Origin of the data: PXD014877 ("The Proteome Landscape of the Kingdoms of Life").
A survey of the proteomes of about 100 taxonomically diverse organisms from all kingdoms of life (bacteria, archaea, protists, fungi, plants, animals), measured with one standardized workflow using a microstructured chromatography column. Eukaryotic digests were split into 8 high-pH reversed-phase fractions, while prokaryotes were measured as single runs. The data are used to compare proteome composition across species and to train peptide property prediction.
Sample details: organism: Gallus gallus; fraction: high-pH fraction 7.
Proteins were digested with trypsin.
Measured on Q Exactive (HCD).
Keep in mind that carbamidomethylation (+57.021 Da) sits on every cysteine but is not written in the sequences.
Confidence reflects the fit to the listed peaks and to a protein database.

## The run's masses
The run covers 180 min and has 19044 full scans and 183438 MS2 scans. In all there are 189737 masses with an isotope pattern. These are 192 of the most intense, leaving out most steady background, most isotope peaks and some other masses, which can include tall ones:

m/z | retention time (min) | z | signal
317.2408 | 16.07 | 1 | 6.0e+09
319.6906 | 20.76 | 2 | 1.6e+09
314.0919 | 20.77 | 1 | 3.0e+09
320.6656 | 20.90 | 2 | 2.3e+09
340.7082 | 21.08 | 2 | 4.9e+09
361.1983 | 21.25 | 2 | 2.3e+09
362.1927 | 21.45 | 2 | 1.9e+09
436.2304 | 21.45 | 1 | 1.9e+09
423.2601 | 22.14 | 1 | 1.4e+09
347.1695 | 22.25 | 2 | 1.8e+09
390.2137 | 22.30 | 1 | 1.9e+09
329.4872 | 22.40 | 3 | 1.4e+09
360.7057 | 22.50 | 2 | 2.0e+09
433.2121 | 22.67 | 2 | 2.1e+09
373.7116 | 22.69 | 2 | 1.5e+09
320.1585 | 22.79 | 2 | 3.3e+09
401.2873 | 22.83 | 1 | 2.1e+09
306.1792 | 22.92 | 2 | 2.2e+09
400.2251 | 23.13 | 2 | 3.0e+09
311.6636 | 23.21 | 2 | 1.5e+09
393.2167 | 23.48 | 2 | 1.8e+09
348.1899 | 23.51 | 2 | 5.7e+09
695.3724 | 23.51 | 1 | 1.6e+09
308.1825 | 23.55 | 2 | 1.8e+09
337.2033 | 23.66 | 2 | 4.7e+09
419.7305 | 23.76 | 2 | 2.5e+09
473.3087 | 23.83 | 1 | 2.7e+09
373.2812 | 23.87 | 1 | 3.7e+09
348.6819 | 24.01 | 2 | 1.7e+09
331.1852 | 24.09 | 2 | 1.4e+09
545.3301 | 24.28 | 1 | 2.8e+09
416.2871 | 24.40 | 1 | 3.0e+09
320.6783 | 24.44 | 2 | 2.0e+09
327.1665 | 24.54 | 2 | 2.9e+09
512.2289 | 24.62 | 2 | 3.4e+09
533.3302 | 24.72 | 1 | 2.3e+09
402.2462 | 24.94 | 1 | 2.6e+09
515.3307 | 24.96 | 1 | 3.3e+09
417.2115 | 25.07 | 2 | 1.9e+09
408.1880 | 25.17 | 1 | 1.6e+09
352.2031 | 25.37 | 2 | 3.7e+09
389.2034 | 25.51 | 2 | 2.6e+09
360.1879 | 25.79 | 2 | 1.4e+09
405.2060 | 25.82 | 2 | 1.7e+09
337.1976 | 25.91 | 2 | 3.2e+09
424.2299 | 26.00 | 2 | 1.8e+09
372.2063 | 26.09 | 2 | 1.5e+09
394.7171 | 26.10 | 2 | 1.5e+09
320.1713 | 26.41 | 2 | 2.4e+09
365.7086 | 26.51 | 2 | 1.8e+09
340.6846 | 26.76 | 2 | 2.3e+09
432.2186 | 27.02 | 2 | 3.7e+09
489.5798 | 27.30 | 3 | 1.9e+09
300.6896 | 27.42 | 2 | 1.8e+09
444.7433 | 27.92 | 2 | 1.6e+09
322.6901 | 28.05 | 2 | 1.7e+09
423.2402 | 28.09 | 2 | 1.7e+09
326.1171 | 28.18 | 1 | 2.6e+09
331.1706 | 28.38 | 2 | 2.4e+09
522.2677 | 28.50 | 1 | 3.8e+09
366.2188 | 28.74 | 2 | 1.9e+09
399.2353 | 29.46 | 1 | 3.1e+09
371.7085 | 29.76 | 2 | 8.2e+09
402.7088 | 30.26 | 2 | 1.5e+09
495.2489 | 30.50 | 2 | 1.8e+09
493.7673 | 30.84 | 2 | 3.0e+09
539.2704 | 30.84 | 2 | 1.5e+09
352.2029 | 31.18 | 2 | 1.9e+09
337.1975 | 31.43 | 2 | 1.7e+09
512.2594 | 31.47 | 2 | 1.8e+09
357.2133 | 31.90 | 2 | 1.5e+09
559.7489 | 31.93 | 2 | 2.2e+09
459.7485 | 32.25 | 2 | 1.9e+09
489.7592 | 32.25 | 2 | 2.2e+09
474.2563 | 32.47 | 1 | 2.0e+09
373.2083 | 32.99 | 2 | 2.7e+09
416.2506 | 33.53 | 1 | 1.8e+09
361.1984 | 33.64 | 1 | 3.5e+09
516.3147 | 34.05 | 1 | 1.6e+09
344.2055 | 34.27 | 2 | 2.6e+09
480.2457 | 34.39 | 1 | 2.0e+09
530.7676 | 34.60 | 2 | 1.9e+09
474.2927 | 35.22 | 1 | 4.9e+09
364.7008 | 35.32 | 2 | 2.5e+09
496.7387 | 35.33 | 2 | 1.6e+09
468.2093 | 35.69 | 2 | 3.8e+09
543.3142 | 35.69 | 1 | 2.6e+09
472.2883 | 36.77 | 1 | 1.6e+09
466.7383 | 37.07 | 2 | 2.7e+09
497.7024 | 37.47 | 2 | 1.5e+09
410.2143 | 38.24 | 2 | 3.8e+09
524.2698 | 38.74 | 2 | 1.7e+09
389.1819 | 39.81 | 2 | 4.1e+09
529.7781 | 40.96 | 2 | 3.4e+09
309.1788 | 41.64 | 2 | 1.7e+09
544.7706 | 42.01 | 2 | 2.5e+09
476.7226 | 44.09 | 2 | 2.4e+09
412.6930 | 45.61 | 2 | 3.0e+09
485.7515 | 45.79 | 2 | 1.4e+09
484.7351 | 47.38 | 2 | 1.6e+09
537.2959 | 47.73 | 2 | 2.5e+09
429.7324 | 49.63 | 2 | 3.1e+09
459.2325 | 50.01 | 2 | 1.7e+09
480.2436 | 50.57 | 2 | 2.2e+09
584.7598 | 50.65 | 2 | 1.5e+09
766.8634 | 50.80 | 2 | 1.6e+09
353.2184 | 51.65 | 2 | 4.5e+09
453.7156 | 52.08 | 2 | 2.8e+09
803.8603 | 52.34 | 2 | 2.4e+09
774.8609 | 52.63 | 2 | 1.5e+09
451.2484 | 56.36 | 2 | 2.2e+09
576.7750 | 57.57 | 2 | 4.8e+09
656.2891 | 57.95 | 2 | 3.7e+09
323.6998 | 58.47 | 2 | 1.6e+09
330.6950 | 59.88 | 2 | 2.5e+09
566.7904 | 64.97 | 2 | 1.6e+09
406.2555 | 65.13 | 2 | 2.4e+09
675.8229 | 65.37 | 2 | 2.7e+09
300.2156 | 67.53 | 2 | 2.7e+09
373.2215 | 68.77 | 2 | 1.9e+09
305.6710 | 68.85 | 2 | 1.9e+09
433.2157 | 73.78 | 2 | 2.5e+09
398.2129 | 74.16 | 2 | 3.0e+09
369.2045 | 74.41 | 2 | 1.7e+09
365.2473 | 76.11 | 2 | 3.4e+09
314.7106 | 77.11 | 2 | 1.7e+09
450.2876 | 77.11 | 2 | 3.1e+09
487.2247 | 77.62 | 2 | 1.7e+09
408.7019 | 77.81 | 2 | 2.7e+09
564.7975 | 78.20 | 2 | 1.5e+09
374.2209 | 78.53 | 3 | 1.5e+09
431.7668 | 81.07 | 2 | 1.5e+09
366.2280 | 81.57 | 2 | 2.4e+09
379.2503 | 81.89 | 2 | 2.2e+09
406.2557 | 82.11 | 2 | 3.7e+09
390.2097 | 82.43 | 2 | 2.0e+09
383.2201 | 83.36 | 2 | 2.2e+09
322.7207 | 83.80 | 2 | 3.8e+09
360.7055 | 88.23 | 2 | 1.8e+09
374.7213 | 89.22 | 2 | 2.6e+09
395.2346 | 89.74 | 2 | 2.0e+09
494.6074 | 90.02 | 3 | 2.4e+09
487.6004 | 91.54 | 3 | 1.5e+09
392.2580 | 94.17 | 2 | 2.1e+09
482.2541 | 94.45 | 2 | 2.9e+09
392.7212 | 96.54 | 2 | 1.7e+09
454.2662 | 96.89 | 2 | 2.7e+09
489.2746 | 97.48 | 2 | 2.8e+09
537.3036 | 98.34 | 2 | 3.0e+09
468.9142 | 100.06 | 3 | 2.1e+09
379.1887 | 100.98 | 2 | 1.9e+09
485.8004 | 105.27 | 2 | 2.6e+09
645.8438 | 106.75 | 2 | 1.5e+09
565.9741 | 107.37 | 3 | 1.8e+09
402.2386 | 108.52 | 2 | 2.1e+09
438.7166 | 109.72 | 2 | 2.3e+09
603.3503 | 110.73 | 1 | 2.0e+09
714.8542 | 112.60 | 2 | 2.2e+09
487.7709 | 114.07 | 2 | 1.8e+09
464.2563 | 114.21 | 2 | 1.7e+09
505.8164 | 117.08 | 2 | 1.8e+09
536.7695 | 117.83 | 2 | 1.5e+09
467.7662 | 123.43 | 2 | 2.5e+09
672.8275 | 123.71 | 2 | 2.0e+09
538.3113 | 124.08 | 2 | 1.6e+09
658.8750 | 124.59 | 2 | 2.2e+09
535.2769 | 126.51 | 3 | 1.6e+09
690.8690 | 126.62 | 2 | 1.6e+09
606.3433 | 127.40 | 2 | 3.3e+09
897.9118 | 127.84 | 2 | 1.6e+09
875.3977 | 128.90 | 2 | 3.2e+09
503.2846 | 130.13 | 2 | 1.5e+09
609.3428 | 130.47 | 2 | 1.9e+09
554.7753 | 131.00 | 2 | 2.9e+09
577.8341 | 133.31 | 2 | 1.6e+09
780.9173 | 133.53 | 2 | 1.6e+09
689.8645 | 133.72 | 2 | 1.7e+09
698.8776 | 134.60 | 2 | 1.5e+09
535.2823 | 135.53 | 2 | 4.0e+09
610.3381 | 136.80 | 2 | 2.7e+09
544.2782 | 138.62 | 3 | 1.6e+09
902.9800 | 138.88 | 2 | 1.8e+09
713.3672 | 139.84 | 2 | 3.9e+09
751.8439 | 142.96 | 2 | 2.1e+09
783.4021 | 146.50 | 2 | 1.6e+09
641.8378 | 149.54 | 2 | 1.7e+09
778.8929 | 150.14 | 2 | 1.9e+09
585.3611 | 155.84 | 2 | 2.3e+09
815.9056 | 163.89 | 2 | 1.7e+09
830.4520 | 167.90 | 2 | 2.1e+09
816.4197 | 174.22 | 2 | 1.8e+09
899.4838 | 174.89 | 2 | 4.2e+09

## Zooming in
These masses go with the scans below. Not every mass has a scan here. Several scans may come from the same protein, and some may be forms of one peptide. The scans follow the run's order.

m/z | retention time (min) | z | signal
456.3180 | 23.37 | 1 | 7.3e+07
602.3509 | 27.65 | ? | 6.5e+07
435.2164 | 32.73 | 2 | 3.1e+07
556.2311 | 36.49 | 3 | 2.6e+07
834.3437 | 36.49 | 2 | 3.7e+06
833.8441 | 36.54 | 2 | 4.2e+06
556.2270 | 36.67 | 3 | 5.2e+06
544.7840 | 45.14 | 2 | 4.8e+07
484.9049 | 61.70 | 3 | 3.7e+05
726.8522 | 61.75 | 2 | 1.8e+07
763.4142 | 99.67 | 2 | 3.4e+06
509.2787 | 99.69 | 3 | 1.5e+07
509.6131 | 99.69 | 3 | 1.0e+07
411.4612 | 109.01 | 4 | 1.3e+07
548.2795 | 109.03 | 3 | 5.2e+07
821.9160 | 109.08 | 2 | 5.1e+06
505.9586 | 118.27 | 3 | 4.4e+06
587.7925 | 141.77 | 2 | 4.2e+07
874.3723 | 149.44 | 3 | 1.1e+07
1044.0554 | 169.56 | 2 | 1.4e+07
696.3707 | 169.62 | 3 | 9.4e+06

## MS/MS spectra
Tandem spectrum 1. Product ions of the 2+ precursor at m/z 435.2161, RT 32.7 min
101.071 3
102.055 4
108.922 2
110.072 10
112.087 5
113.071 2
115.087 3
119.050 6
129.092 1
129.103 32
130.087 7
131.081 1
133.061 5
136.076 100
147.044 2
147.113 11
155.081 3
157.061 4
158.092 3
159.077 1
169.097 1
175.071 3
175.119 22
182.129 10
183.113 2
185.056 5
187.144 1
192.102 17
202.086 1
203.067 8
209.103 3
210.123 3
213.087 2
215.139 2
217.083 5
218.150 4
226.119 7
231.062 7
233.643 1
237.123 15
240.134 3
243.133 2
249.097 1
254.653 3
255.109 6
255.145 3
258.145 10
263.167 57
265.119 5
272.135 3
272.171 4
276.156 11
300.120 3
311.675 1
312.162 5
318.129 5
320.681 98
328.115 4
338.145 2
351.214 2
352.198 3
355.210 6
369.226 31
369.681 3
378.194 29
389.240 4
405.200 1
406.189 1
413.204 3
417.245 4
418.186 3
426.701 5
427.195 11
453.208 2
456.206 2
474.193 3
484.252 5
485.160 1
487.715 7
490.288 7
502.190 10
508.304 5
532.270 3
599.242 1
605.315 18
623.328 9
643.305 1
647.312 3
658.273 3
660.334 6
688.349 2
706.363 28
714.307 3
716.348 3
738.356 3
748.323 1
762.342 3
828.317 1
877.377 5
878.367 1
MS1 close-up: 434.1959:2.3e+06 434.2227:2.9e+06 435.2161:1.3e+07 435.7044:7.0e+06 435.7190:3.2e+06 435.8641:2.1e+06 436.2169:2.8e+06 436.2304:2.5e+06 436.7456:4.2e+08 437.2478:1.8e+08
Fragment annotation: y1 +K = 147.113, y2 +E = 276.156, y3 +I = 389.240, y4 +T = 490.288, y5 +D = 605.315, y6 +T = 706.363, b2 +YT = 265.119, y1-H2O = 129.103, y1-NH3 = 130.087, y2-H2O = 258.145, y6-H2O = 688.349, a2 = 237.123, precursor-NH3++ = 426.701, internal TDT-H2O = 300.120, internal TDT = 318.129, Imm-E = 102.055, Imm-Y = 136.076
First choice: YTDTIEK
Probability: 0.95
Source protein: Protein phosphatase 1 regulatory subunit 21 (PPP1R21, Q5ZL12) (or a close relative)

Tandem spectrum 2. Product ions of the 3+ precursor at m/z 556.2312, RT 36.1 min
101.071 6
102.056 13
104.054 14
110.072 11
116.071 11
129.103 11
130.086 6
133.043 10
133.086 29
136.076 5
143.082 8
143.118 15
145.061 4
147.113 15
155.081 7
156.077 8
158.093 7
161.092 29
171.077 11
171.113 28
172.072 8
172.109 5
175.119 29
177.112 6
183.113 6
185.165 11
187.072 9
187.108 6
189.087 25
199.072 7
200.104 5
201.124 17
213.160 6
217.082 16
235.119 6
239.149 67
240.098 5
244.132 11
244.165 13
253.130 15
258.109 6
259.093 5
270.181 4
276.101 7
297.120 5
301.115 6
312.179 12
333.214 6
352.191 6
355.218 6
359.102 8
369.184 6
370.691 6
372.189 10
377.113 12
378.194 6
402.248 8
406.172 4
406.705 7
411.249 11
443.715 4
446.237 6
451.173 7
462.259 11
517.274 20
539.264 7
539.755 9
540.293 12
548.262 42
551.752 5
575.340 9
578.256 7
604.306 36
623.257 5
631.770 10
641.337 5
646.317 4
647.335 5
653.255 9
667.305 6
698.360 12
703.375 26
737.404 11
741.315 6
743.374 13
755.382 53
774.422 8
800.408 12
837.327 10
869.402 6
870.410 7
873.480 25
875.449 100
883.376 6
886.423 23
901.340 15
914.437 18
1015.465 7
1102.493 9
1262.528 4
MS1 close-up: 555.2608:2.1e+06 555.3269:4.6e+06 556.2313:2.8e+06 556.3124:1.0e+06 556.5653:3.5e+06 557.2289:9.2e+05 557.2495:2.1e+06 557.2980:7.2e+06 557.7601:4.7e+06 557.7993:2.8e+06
Fragment annotation: y1 +R = 175.119, y2 +H = 312.179, y3 +V = 411.249, y4 +E = 540.293, y5 +T = 641.337, y6 +G = 698.360, y7 +G = 755.382, y7++ = 378.194, y8 +M = 886.423, y8++ = 443.715, y9 +E = 1015.465, y10 +S = 1102.493, y10++ = 551.752, y11 +C = 1262.528, y11++ = 631.770, b2 +TS = 189.087, y1-NH3 = 158.093, y8-NH3 = 869.402, y11-NH3++ = 623.257, b2-H2O = 171.077, b3-H2O = 258.109, a2 = 161.092, internal SEC-H2O = 359.102, internal SEC = 377.113, Imm-E = 102.056, Imm-M = 104.054, Imm-H = 110.072, Imm-C(cam) = 133.043
First choice: TSSECSEMGGTEVHR
Probability: 0.99
Source protein: La-related protein 7 (LARP7, A0A8V0XBH7)

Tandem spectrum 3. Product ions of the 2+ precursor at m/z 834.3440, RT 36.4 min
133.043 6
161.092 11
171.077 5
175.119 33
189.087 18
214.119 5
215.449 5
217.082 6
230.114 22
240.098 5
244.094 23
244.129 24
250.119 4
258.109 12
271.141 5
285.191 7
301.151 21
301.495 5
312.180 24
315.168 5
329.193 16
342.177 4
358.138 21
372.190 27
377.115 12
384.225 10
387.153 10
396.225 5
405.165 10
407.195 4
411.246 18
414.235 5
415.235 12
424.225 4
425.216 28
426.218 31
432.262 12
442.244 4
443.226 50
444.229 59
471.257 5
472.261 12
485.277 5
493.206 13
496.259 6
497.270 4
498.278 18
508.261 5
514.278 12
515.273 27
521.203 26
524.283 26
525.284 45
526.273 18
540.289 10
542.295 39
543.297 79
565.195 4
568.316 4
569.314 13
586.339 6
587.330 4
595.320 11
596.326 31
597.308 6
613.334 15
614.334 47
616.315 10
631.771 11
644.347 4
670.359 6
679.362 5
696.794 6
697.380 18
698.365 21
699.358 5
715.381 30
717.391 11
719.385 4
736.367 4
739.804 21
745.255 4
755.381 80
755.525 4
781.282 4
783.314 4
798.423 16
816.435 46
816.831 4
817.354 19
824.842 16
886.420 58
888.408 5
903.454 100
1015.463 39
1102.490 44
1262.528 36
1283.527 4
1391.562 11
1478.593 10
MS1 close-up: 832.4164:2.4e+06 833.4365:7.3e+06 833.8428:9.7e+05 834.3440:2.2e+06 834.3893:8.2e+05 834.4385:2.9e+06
Fragment annotation: y1 +R = 175.119, y2 +H = 312.180, y3 +V = 411.246, y4 +E = 540.289, y6 +GT = 698.365, y7 +G = 755.381, y8 +M = 886.420, y9 +E = 1015.463, y10 +S = 1102.490, y11 +C = 1262.528, y11++ = 631.771, y12 +E = 1391.562, y13 +S = 1478.593, y13++ = 739.804, y14++ +S = 783.314, b2 +TS = 189.087, b4 +SE = 405.165, b5 +C = 565.195, b7 +SE = 781.282, b2-H2O = 171.077, b3-H2O = 258.109, b4-H2O = 387.153, a2 = 161.092, precursor-H2O++ = 824.842, internal SEC = 377.115, Imm-C(cam) = 133.043
First choice: TSSECSEMGGTEVHR with an M+1 precursor
Probability: 0.99
Source protein: La-related protein 7 (LARP7, A0A8V0XBH7)

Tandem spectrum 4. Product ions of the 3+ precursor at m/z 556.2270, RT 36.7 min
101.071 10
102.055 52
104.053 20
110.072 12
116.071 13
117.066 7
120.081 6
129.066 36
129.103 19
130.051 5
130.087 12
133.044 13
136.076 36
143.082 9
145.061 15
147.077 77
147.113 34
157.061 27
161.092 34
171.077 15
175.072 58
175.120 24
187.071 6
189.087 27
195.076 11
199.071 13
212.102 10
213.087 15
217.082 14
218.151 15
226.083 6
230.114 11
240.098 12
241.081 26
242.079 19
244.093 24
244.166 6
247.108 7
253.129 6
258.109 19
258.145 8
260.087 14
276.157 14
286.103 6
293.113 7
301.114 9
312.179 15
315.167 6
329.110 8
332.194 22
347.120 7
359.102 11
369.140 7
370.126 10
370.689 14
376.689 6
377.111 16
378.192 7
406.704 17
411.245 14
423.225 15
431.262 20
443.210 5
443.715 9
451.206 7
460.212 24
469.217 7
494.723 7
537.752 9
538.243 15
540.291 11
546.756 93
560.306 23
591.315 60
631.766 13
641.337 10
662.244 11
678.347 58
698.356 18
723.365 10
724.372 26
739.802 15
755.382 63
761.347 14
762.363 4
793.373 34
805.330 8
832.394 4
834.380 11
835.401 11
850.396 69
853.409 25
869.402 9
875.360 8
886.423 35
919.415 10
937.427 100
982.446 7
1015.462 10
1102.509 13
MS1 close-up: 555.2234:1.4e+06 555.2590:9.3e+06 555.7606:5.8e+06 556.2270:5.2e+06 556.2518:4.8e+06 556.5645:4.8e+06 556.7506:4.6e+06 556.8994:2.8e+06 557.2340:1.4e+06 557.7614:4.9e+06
The same precursor as scan 2. Shared peaks include scan 2's y6, y7, y7++, y8, y8++, y9, y10 and y11++.
Fragment annotation: y1 +R = 175.120, y2 +H = 312.179, y3 +V = 411.245, y4 +E = 540.291, y5 +T = 641.337, y6 +G = 698.356, y7 +G = 755.382, y7++ = 378.192, y8 +M = 886.423, y8++ = 443.715, y9 +E = 1015.462, y10 +S = 1102.509, y11++ +C = 631.766, y13++ +SE = 739.802, b2 +TS = 189.087, y8-NH3 = 869.402, b2-H2O = 171.077, b3-H2O = 258.109, a2 = 161.092, internal SEC-H2O = 359.102, internal SEC = 377.111, Imm-E = 102.055, Imm-M = 104.053, Imm-H = 110.072, Imm-C(cam) = 133.044
First choice: TSSECSEMGGTEVHR
Probability: 0.90
Source protein: La-related protein 7 (LARP7, A0A8V0XBH7)
Likely interfering peptide: QEEYEVNAK/2 at m/z 555.26, with y1 = 147.113, y2 = 218.151, y3 = 332.194, y4 = 431.262, y5 = 560.306, y6 = 723.365

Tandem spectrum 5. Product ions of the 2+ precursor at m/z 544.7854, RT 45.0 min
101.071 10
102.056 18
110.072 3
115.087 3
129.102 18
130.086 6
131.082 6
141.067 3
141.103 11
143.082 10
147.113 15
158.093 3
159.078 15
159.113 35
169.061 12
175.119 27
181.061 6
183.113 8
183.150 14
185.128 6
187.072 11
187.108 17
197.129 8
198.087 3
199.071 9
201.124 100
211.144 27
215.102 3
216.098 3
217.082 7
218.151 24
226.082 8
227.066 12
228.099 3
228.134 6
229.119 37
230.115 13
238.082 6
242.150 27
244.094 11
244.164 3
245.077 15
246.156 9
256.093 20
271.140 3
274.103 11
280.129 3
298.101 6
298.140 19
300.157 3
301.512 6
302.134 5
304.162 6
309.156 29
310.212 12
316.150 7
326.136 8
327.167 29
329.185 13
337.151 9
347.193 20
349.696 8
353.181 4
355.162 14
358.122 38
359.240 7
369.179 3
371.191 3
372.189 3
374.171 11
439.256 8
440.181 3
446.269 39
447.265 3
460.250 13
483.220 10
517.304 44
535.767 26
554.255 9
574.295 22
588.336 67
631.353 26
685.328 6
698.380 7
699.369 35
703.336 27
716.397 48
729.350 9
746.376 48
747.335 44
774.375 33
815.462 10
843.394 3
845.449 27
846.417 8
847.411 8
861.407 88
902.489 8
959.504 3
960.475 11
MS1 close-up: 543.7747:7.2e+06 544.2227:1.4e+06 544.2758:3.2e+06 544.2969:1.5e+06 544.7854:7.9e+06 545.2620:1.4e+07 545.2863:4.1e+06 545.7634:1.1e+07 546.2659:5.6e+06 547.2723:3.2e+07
Fragment annotation: y1 +K = 147.113, y2 +A = 218.151, y3 +E = 347.193, y4 +V = 446.269, y5 +A = 517.304, y6 +A = 588.336, y7 +Q = 716.397, y8 +V = 815.462, y9 +S = 902.489, y10 +G = 959.504, b2 +EG = 187.072, b3 +S = 274.103, y1-H2O = 129.102, y1-NH3 = 130.086, y2-NH3 = 201.124, y3-H2O = 329.185, y7-H2O = 698.380, y7-NH3 = 699.369, y7-H2O++ = 349.696, b2-H2O = 169.061, b3-H2O = 256.093, b4-H2O = 355.162, b5-H2O = 483.220, b6-H2O = 554.255, a1 = 102.056, a2 = 159.078, internal AAV = 242.150, internal QAA = 271.140, internal AVE = 300.157, internal AAVE = 371.191, internal GSVQ = 372.189, Imm-Q = 101.071
First choice: EGSVQAAVEAK
Probability: 0.99
Source protein: La-related protein 7 (LARP7, A0A8V0XBH7)
Likely interfering peptide: QDVDNASLAR/2 at m/z 544.77, with y1 = 175.119, b2 = 244.094, y2 = 246.156, y3 = 359.240, y6 = 631.353, y7 = 746.376, y8 = 845.449, y9 = 960.475

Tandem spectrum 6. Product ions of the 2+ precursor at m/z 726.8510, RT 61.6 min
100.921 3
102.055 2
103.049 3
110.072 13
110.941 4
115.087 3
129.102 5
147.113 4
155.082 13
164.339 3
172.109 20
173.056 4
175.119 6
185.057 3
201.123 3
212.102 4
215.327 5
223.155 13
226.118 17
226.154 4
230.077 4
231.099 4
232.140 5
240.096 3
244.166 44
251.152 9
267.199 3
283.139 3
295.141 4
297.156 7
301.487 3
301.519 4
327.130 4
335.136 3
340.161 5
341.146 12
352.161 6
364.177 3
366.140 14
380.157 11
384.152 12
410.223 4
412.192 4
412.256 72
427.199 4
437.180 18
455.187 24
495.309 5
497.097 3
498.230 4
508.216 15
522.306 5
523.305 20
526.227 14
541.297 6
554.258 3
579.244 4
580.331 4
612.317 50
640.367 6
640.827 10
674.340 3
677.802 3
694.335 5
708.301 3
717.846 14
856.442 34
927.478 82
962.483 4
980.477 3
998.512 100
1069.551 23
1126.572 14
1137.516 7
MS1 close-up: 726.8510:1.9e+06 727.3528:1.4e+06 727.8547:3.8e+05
Fragment annotation: y1 +K = 147.113, y2 +P = 244.166, y4 +PA = 412.256, y5 +E = 541.297, y6 +V = 640.367, y8 +ES = 856.442, y9 +A = 927.478, y10 +A = 998.512, y11 +A = 1069.551, y12 +G = 1126.572, y13++ +P = 612.317, y14++ +G = 640.827, b2 +DG = 173.056, b3 +G = 230.077, b4 +P = 327.130, b5 +G = 384.152, b6 +A = 455.187, b7 +A = 526.227, y1-H2O = 129.102, y2-H2O = 226.154, b5-H2O = 366.140, b6-H2O = 437.180, b7-H2O = 508.216, b9-H2O = 708.301, a7 = 498.230, precursor-H2O++ = 717.846, internal GP = 155.082, internal GGP = 212.102, internal PGA = 226.118, internal GPGA = 283.139, internal PGAA = 297.156, Imm-E = 102.055
First choice: DGGPGAAAESVEPAPK
Probability: 0.99
Source protein: protein acetyllysine N-acetyltransferase (SIRT1, A0A8V0XWL1)

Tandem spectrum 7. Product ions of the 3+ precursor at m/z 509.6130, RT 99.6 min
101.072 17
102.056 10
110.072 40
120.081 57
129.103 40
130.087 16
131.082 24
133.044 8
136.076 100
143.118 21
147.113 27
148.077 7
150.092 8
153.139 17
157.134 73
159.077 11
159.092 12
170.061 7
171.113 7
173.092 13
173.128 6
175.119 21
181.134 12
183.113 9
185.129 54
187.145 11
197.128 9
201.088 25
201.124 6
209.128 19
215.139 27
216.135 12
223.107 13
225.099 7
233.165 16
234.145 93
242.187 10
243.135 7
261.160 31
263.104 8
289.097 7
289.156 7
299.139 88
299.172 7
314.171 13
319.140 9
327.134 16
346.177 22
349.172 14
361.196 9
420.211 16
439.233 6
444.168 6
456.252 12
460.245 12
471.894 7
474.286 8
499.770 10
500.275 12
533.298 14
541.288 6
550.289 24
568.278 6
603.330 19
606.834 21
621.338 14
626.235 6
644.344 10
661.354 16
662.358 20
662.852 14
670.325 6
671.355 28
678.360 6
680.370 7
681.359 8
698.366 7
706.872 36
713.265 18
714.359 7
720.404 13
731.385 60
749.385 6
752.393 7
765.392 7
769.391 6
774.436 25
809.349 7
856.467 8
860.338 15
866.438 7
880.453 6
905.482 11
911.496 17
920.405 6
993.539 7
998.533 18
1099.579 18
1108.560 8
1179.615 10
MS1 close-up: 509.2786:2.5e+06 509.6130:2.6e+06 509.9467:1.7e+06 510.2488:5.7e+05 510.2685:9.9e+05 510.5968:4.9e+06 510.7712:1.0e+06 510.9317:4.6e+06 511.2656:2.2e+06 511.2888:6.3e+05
Fragment annotation: y1 +K = 147.113, y2 +S = 234.145, y3 +D = 349.172, y4 +A = 420.211, y5 +L = 533.298, y6 +Q = 661.354, y7 +L = 774.436, y8 +H = 911.496, y8++ = 456.252, y9 +S = 998.533, y9++ = 499.770, y10 +T = 1099.579, y10++ = 550.289, y11++ +L = 606.834, y12++ +E = 671.355, y13++ +A = 706.872, b2 +IA = 185.129, b3 +E = 314.171, b7 = 752.393, b9 +LQ = 993.539, y1-H2O = 129.103, y1-NH3 = 130.087, y2-H2O = 216.135, y10-H2O++ = 541.288, y13-NH3++ = 698.366, b13-H2O++ = 681.359, a2 = 157.134, internal LTSH = 439.233, Imm-Q = 101.072, Imm-E = 102.056, Imm-H = 110.072, y9++ isotope = 500.275, y6 isotope = 662.358
First choice: IAELTSHLQLADSK with an M+1 precursor
Probability: 0.99
Source protein: Protein phosphatase 1 regulatory subunit 21 (PPP1R21, Q5ZL12)

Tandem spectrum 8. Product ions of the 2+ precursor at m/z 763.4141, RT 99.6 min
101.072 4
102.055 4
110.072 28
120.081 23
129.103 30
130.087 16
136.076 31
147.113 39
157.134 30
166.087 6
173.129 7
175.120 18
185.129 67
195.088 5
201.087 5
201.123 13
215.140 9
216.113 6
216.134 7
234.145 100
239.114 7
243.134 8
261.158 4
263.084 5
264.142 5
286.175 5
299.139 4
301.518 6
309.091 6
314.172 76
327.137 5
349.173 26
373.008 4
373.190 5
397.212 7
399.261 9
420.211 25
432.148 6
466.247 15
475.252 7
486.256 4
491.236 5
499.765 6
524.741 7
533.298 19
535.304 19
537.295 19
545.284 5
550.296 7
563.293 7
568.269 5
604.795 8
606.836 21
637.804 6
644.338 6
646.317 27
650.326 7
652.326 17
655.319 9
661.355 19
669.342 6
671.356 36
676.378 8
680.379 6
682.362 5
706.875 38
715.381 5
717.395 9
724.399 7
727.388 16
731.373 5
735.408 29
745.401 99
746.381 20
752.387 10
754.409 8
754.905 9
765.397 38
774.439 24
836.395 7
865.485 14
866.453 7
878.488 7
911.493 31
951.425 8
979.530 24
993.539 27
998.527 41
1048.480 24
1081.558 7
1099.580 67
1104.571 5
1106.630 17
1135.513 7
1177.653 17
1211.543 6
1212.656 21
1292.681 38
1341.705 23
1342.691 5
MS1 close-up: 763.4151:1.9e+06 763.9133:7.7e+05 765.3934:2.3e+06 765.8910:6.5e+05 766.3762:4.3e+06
Fragment annotation: y1 +K = 147.113, y2 +S = 234.145, y3 +D = 349.173, y4 +A = 420.211, y5 +L = 533.298, y6 +Q = 661.355, y7 +L = 774.439, y8 +H = 911.493, y9 +S = 998.527, y9++ = 499.765, y10 +T = 1099.580, y10++ = 550.296, y11 +L = 1212.656, y11++ = 606.836, y12 +E = 1341.705, y12++ = 671.356, y13++ +A = 706.875, b2 +IA = 185.129, b3 +E = 314.172, b7 = 752.387, b8 +L = 865.485, b9 +Q = 993.539, b10 +L = 1106.630, b11 +A = 1177.653, b12 +D = 1292.681, y1-H2O = 129.103, y1-NH3 = 130.087, y2-H2O = 216.134, y10-H2O = 1081.558, a2 = 157.134, a3 = 286.175, a7 = 724.399, precursor-H2O++ = 754.409, precursor-NH3++ = 754.905, internal AE = 201.087, internal LT = 215.140, internal EL = 243.134, Imm-Q = 101.072, Imm-E = 102.055, Imm-H = 110.072
First choice: IAELTSHLQLADSK
Probability: 0.99
Source protein: Protein phosphatase 1 regulatory subunit 21 (PPP1R21, Q5ZL12)

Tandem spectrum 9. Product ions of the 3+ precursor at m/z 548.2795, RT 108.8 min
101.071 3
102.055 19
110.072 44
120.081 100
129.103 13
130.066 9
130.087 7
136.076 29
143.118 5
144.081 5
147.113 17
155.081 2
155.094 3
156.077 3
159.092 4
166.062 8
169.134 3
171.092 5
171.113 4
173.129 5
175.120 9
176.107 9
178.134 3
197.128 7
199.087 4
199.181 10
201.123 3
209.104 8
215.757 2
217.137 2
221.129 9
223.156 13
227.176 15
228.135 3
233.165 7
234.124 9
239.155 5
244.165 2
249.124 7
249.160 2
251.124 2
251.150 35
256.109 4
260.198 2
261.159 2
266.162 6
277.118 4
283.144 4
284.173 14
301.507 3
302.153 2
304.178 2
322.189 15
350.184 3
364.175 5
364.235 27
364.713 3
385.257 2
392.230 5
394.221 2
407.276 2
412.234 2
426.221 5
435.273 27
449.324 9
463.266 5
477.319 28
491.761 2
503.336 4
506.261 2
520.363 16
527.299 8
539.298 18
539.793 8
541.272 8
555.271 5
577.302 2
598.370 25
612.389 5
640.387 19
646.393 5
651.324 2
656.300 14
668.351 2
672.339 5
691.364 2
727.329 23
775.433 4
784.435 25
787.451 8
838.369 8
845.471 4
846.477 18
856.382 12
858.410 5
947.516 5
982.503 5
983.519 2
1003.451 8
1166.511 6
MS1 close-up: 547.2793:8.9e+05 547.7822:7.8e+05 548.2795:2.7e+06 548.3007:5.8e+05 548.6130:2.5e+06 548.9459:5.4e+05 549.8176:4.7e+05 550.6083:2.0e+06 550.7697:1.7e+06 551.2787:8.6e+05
Fragment annotation: y1 +K = 147.113, y2 +H = 284.173, y3 +Q = 412.234, y4 +E = 541.272, y5 +D = 656.300, y6 +A = 727.329, y6++ = 364.175, y7 +E = 856.382, y8 +F = 1003.451, y9 +Y = 1166.511, b2 +LH = 251.150, b3 +I = 364.235, b4 +L = 477.319, b5 +Y = 640.387, b6 +F = 787.451, y1-H2O = 129.103, y1-NH3 = 130.087, y2-H2O = 266.162, y3-H2O = 394.221, y7-H2O = 838.369, a2 = 223.156, a4 = 449.324, a5 = 612.389, internal IL-CO = 199.181, internal IL = 227.176, internal FE-CO = 249.124, internal FE = 277.118, internal HILY = 527.299, Imm-Q = 101.071, Imm-E = 102.055, Imm-H = 110.072, Imm-F = 120.081, Imm-Y = 136.076
First choice: LHILYFEADEQHK
Probability: 0.99
Source protein: Protein phosphatase 1 regulatory subunit 21 (PPP1R21, Q5ZL12)

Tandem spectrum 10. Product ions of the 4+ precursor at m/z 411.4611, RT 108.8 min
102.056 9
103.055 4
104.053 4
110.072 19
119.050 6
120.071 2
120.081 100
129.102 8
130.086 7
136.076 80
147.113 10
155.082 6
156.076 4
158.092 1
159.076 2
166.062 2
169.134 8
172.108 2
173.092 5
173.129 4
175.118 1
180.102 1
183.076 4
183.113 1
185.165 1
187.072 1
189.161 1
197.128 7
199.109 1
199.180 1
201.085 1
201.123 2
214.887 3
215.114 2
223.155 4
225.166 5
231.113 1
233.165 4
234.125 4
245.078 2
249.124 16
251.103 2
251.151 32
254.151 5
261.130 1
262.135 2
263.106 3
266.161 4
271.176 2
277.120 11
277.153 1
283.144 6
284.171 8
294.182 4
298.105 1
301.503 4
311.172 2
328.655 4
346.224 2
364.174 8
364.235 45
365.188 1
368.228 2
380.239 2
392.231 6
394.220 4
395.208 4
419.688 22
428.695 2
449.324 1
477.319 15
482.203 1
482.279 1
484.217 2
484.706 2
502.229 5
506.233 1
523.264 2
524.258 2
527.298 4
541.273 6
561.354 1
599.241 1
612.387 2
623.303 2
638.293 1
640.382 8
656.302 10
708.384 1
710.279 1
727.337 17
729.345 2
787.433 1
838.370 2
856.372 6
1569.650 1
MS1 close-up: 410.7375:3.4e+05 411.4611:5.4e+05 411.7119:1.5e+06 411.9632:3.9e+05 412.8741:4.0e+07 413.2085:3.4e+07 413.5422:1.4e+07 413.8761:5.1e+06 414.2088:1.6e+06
Same neutral mass as scan 9, at another charge and at about the same time. Recurring here: scan 9's b4, b5, y1, y2, y4, y5, y6 and y6++.
Fragment annotation: y1 +K = 147.113, y2 +H = 284.171, y4 +EQ = 541.273, y5 +D = 656.302, y5++ = 328.655, y6 +A = 727.337, y6++ = 364.174, y7++ +E = 428.695, y8++ +F = 502.229, b2 +LH = 251.151, b3 +I = 364.235, b4 +L = 477.319, b5 +Y = 640.382, y1-H2O = 129.102, y1-NH3 = 130.086, y2-H2O = 266.161, y3-H2O = 394.220, y3-NH3 = 395.208, y4-H2O = 523.264, y4-H2O++ = 262.135, y5-H2O = 638.293, y7-H2O = 838.370, y7-H2O++ = 419.688, b3-H2O = 346.224, a2 = 223.155, a4 = 449.324, a5 = 612.387, internal AD-CO = 159.076, internal EA-CO = 173.092, internal EA-H2O = 183.076, internal AD = 187.072, internal EA = 201.085, internal DE = 245.078, internal FE-CO = 249.124, internal FE = 277.120, internal LY = 277.153, internal HILY = 527.298, Imm-E = 102.056, Imm-H = 110.072, Imm-F = 120.081, Imm-Y = 136.076
First choice: LHILYFEADEQHK
Probability: 0.99
Source protein: Protein phosphatase 1 regulatory subunit 21 (PPP1R21, Q5ZL12)

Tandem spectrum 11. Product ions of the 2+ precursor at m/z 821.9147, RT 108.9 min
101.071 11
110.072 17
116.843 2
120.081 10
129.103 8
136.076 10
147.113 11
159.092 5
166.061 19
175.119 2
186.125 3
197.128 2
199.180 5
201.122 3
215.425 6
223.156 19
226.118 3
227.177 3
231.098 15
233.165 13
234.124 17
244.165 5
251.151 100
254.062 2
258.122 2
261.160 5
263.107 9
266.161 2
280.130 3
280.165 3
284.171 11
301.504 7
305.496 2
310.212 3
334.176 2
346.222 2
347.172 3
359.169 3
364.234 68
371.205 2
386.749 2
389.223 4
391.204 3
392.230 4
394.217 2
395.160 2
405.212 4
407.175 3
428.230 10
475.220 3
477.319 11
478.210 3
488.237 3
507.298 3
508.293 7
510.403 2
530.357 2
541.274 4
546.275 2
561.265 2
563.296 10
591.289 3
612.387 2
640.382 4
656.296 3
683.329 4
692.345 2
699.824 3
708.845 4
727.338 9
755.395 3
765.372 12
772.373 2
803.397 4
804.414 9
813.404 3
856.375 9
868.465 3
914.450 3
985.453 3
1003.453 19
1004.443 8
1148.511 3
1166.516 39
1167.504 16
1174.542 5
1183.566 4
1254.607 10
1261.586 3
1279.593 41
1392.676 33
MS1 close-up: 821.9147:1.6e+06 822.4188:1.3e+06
The same neutral mass as scan 10, in a different charge state and at about the same time. Recurring here: that scan's b3, b4, b5, y1, y2, y4, y5 and y6.
Fragment annotation: y1 +K = 147.113, y2 +H = 284.171, y4 +EQ = 541.274, y5 +D = 656.296, y6 +A = 727.338, y7 +E = 856.375, y8 +F = 1003.453, y9 +Y = 1166.516, y10 +L = 1279.593, y11 +I = 1392.676, y12++ +H = 765.372, b2 +LH = 251.151, b3 +I = 364.234, b4 +L = 477.319, b5 +Y = 640.382, y1-H2O = 129.103, y2-H2O = 266.161, y9-H2O = 1148.511, y10-H2O = 1261.586, b3-H2O = 346.222, a2 = 223.156, a5 = 612.387, precursor-NH3++ = 813.404, internal IL-CO = 199.180, internal IL = 227.177, Imm-Q = 101.071, Imm-H = 110.072, Imm-F = 120.081, Imm-Y = 136.076
First choice: LHILYFEADEQHK
Probability: 0.99
Source protein: Protein phosphatase 1 regulatory subunit 21 (PPP1R21, Q5ZL12)

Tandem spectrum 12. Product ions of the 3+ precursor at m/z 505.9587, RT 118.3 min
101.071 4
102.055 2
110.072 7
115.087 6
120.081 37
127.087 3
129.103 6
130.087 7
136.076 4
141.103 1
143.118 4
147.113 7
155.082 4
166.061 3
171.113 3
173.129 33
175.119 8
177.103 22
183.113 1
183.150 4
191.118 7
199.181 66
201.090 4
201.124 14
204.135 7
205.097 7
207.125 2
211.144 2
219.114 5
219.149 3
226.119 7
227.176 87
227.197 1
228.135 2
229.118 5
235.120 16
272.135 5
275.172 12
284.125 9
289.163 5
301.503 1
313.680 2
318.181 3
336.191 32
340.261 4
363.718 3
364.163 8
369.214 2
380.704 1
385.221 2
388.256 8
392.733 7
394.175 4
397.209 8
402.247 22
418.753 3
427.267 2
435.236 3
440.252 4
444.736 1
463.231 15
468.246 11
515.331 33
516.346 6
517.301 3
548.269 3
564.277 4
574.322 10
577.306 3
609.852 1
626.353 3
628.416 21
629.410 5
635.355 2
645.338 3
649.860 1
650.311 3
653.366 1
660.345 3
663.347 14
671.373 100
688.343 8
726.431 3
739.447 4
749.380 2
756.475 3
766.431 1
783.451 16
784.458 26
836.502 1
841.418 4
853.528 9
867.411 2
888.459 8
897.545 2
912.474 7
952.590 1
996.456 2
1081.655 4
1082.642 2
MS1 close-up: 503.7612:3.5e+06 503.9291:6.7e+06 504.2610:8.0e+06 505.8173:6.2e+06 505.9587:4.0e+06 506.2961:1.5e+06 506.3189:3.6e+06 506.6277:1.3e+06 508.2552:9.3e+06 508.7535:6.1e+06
Fragment annotation: y1 +R = 175.119, y2 +N = 289.163, y3 +I = 402.247, y4 +L = 515.331, y5 +I = 628.416, y6 +Q = 756.475, y7 +P = 853.528, y7++ = 427.267, y8 +V = 952.590, y10++ +HE = 609.852, b2 +SI = 201.124, b4 +PH = 435.236, b5 +E = 564.277, b6 +V = 663.347, b7++ +P = 380.704, b8 +Q = 888.459, b8++ = 444.736, y2-NH3 = 272.135, y3-NH3 = 385.221, y6-NH3 = 739.447, y7-NH3 = 836.502, y7-NH3++ = 418.753, y11-NH3++ = 649.860, b2-H2O = 183.113, b6-H2O = 645.338, a2 = 173.129, a6 = 635.355, internal ILI = 340.261, internal PHE = 364.163, internal PHEV = 463.231, internal PHEVPQ = 688.343, Imm-Q = 101.071, Imm-E = 102.055, Imm-H = 110.072
First choice: SIPHEVPQILINR
Probability: 0.99
Source protein: protein acetyllysine N-acetyltransferase (SIRT1, A0A8V0XWL1)

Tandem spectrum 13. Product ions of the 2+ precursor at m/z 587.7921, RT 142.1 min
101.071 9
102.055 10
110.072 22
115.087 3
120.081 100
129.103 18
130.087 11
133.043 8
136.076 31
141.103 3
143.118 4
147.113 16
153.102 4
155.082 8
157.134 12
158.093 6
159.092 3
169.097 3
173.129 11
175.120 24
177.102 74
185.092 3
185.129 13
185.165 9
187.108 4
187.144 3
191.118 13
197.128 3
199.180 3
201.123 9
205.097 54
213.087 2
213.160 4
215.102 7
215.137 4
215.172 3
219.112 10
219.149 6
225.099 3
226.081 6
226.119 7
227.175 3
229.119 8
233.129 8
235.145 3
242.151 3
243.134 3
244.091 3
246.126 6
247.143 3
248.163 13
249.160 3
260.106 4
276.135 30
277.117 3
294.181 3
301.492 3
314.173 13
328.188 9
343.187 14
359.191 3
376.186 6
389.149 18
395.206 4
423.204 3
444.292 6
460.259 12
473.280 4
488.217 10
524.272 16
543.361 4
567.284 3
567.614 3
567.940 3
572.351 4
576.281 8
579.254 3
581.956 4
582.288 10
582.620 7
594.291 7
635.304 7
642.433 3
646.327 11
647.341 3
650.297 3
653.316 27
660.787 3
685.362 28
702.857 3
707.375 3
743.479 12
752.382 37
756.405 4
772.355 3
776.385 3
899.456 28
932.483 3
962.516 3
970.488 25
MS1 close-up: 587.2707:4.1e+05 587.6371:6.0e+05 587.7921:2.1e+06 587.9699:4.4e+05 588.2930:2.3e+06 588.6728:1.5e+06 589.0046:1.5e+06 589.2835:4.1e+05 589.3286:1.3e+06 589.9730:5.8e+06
Fragment annotation: y1 +K = 147.113, y2 +T = 248.163, y4 +FE = 524.272, y5 +E = 653.316, y6 +V = 752.382, y7 +F = 899.456, y8 +A = 970.488, b2 +GF = 205.097, b3 +A = 276.135, b4 +F = 423.204, y1-H2O = 129.103, y1-NH3 = 130.087, y3-H2O = 359.191, y5-H2O = 635.304, a2 = 177.102, a4 = 395.206, internal FA-CO = 191.118, internal VE-CO = 201.123, internal FA = 219.112, internal FV-CO = 219.149, internal VE = 229.119, internal FV = 247.143, internal EF = 277.117, internal FVE = 376.186, Imm-E = 102.055, Imm-F = 120.081
First choice: GFAFVEFETK
Probability: 0.99
Source protein: La-related protein 7 (LARP7, A0A8V0XBH7)

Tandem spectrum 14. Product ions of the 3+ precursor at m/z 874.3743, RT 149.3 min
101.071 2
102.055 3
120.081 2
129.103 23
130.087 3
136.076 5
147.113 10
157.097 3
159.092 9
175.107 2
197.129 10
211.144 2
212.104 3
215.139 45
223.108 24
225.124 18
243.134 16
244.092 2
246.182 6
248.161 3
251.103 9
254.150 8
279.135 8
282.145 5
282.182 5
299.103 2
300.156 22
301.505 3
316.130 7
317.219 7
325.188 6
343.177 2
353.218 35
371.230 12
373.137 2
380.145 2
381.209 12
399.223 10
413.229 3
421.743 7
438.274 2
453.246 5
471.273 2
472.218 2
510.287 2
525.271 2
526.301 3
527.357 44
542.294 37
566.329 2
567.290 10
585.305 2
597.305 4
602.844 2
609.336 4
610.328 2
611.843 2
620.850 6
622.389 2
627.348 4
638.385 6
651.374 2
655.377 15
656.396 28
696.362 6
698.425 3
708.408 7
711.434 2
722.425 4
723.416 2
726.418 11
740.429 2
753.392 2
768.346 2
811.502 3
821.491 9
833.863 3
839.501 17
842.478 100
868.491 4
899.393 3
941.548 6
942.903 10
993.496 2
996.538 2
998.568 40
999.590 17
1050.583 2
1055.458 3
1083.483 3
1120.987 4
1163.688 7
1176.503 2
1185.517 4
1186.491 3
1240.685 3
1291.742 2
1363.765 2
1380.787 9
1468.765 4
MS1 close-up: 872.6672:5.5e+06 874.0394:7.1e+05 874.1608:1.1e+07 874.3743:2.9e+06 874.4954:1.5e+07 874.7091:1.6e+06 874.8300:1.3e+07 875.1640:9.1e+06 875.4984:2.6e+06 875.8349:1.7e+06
Fragment annotation: y1 +K = 147.113, y2 +T = 248.161, y9 = 1083.483, y13++ = 768.346, y14++ +M = 833.863, y15++ +M = 899.393, y16++ +S = 942.903, y19++ +DQL = 1120.987, y20++ +E = 1185.517, b2 +SY = 251.103, b3 +E = 380.145, y1-H2O = 129.103, y1-NH3 = 130.087, y20-H2O++ = 1176.503, a2 = 223.108, Imm-Q = 101.071, Imm-E = 102.055, Imm-Y = 136.076
First choice: SYEDQLSMMSDHLCSMNETLTK with an M+1 precursor
Probability: 0.90
Source protein: Protein phosphatase 1 regulatory subunit 21 (PPP1R21, Q5ZL12)

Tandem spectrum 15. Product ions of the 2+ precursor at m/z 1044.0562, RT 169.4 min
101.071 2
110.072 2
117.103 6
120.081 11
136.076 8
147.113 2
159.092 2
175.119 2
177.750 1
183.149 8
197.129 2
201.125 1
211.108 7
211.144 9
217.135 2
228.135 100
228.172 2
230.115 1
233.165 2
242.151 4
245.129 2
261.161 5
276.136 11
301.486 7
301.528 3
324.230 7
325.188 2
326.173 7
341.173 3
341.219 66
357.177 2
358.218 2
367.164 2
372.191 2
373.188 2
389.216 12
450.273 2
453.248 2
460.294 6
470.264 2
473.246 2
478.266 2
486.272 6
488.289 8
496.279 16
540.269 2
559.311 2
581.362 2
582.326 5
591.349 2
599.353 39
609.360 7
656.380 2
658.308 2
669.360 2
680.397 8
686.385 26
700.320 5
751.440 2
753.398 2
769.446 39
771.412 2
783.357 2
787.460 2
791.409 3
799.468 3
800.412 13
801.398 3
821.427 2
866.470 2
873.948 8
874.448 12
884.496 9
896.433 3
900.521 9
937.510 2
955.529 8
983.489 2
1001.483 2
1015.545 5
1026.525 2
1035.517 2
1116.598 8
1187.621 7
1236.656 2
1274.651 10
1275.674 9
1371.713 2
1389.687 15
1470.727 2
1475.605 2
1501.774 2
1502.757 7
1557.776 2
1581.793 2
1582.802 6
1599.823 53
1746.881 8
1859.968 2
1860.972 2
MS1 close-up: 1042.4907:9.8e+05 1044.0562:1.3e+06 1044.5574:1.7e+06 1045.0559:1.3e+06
Fragment annotation: y1 +K = 147.113, y3 +NQ = 389.216, y5 +PL = 599.353, y6 +S = 686.385, y7 +I = 799.468, y8 +T = 900.521, y9 +D = 1015.545, y10 +T = 1116.598, y11 +A = 1187.621, y12 +S = 1274.651, y13 +D = 1389.687, y14 +I = 1502.757, y15 +P = 1599.823, y15++ = 800.412, y16 +F = 1746.881, y16++ = 873.948, y17 +I = 1859.968, b2 +VQ = 228.135, b3 +I = 341.219, b4 +F = 488.289, y3-NH3 = 372.191, y5-NH3 = 582.326, y6-NH3 = 669.360, y15-H2O = 1581.793, y15-NH3 = 1582.802, y15-H2O++ = 791.409, b2-NH3 = 211.108, b14-H2O = 1470.727, a4 = 460.294, internal PI-CO = 183.149, internal IS = 201.125, internal PI = 211.144, internal FP-CO = 217.135, internal IF-CO = 233.165, internal QI = 242.151, internal FP = 245.129, internal IF = 261.161, internal PLN = 325.188, internal PID = 326.173, internal PLNQ = 453.248, internal QIFP = 486.272, Imm-Q = 101.071, Imm-F = 120.081, y16++ isotope = 874.448, y17 isotope = 1860.972
First choice: VQIFPIDSATDTISPLNQK
Probability: 0.99
Source protein: a variant or close relative of Protein phosphatase 1 regulatory subunit 21 (PPP1R21, Q5ZL12)

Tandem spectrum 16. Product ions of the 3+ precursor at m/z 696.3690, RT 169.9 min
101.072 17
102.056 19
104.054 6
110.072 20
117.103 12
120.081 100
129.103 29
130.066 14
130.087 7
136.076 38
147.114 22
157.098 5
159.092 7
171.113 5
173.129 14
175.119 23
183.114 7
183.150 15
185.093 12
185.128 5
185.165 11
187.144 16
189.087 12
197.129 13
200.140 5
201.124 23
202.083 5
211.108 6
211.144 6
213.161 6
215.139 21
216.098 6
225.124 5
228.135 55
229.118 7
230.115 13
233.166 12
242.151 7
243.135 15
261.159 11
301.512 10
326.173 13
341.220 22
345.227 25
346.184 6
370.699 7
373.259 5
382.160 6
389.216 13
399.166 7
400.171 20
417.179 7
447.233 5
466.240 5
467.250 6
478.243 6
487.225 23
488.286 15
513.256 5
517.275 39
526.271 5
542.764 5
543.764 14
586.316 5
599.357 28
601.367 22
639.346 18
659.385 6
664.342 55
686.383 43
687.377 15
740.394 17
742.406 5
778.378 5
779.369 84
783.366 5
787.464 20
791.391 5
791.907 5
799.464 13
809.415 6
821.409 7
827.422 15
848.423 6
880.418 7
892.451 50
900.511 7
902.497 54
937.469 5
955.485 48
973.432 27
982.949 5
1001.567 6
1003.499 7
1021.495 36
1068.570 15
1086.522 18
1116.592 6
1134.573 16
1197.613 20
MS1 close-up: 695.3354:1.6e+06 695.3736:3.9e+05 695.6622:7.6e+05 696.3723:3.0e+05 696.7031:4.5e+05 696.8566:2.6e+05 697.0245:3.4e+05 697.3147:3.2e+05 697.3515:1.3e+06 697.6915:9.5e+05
The same neutral mass as scan 15, in a different charge state and at about the same time. Shared peaks include scan 15's b4, y1, y3, y5, y6, y7, y8 and y10.
Fragment annotation: y1 +K = 147.114, y3 +NQ = 389.216, y5 +PL = 599.357, y6 +S = 686.383, y7 +I = 799.464, y8 +T = 900.511, y10 +TD = 1116.592, b2 +VQ = 228.135, b3 +I = 341.220, b4 +F = 488.286, y1-H2O = 129.103, y1-NH3 = 130.087, y4-NH3++ = 243.135, y15-NH3++ = 791.907, b2-NH3 = 211.108, a2 = 200.140, internal PID = 326.173, Imm-Q = 101.072, Imm-F = 120.081
First choice: VQIFPIDSATDTISPLNQK
Probability: 0.98
Source protein: a variant or close relative of Protein phosphatase 1 regulatory subunit 21 (PPP1R21, Q5ZL12)

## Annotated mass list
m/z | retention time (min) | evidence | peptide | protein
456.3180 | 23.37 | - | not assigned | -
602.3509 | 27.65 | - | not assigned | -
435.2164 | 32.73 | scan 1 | YTDTIEK | PPP1R21 (or a close relative)
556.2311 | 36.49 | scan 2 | TSSECSEMGGTEVHR | LARP7
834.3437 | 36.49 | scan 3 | TSSECSEMGGTEVHR with an M+1 precursor | LARP7
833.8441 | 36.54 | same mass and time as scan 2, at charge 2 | TSSECSEMGGTEVHR | LARP7
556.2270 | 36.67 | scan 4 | TSSECSEMGGTEVHR | LARP7
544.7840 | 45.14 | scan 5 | EGSVQAAVEAK | LARP7
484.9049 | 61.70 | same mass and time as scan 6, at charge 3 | DGGPGAAAESVEPAPK | SIRT1
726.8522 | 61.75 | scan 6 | DGGPGAAAESVEPAPK | SIRT1
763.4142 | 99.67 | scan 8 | IAELTSHLQLADSK | PPP1R21
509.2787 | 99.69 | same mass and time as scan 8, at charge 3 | IAELTSHLQLADSK | PPP1R21
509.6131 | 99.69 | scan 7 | IAELTSHLQLADSK with an M+1 precursor | PPP1R21
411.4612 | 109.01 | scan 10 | LHILYFEADEQHK | PPP1R21
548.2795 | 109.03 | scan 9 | LHILYFEADEQHK | PPP1R21
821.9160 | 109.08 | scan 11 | LHILYFEADEQHK | PPP1R21
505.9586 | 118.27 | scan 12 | SIPHEVPQILINR | SIRT1
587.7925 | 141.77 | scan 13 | GFAFVEFETK | LARP7
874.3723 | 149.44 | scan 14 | SYEDQLSMMSDHLCSMNETLTK with an M+1 precursor | PPP1R21
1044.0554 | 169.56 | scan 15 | VQIFPIDSATDTISPLNQK | a variant or close relative of PPP1R21
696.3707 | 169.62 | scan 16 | VQIFPIDSATDTISPLNQK | a variant or close relative of PPP1R21

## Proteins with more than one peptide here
- Scans 1, 7, 8, 9, 10, 11, 14, 15 and 16: 5 peptides of Protein phosphatase 1 regulatory subunit 21 (PPP1R21, Q5ZL12) or of its close relatives.
- Scans 2, 3, 4, 5 and 13: 3 peptides of La-related protein 7 (LARP7, A0A8V0XBH7). These scans cover residues 221-230, 290-300 and 319-333 of its 650 residues.
- Scans 6 and 12: 2 peptides of protein acetyllysine N-acetyltransferase (SIRT1, A0A8V0XWL1). These scans cover residues 138-153 and 590-602 of its 881 residues.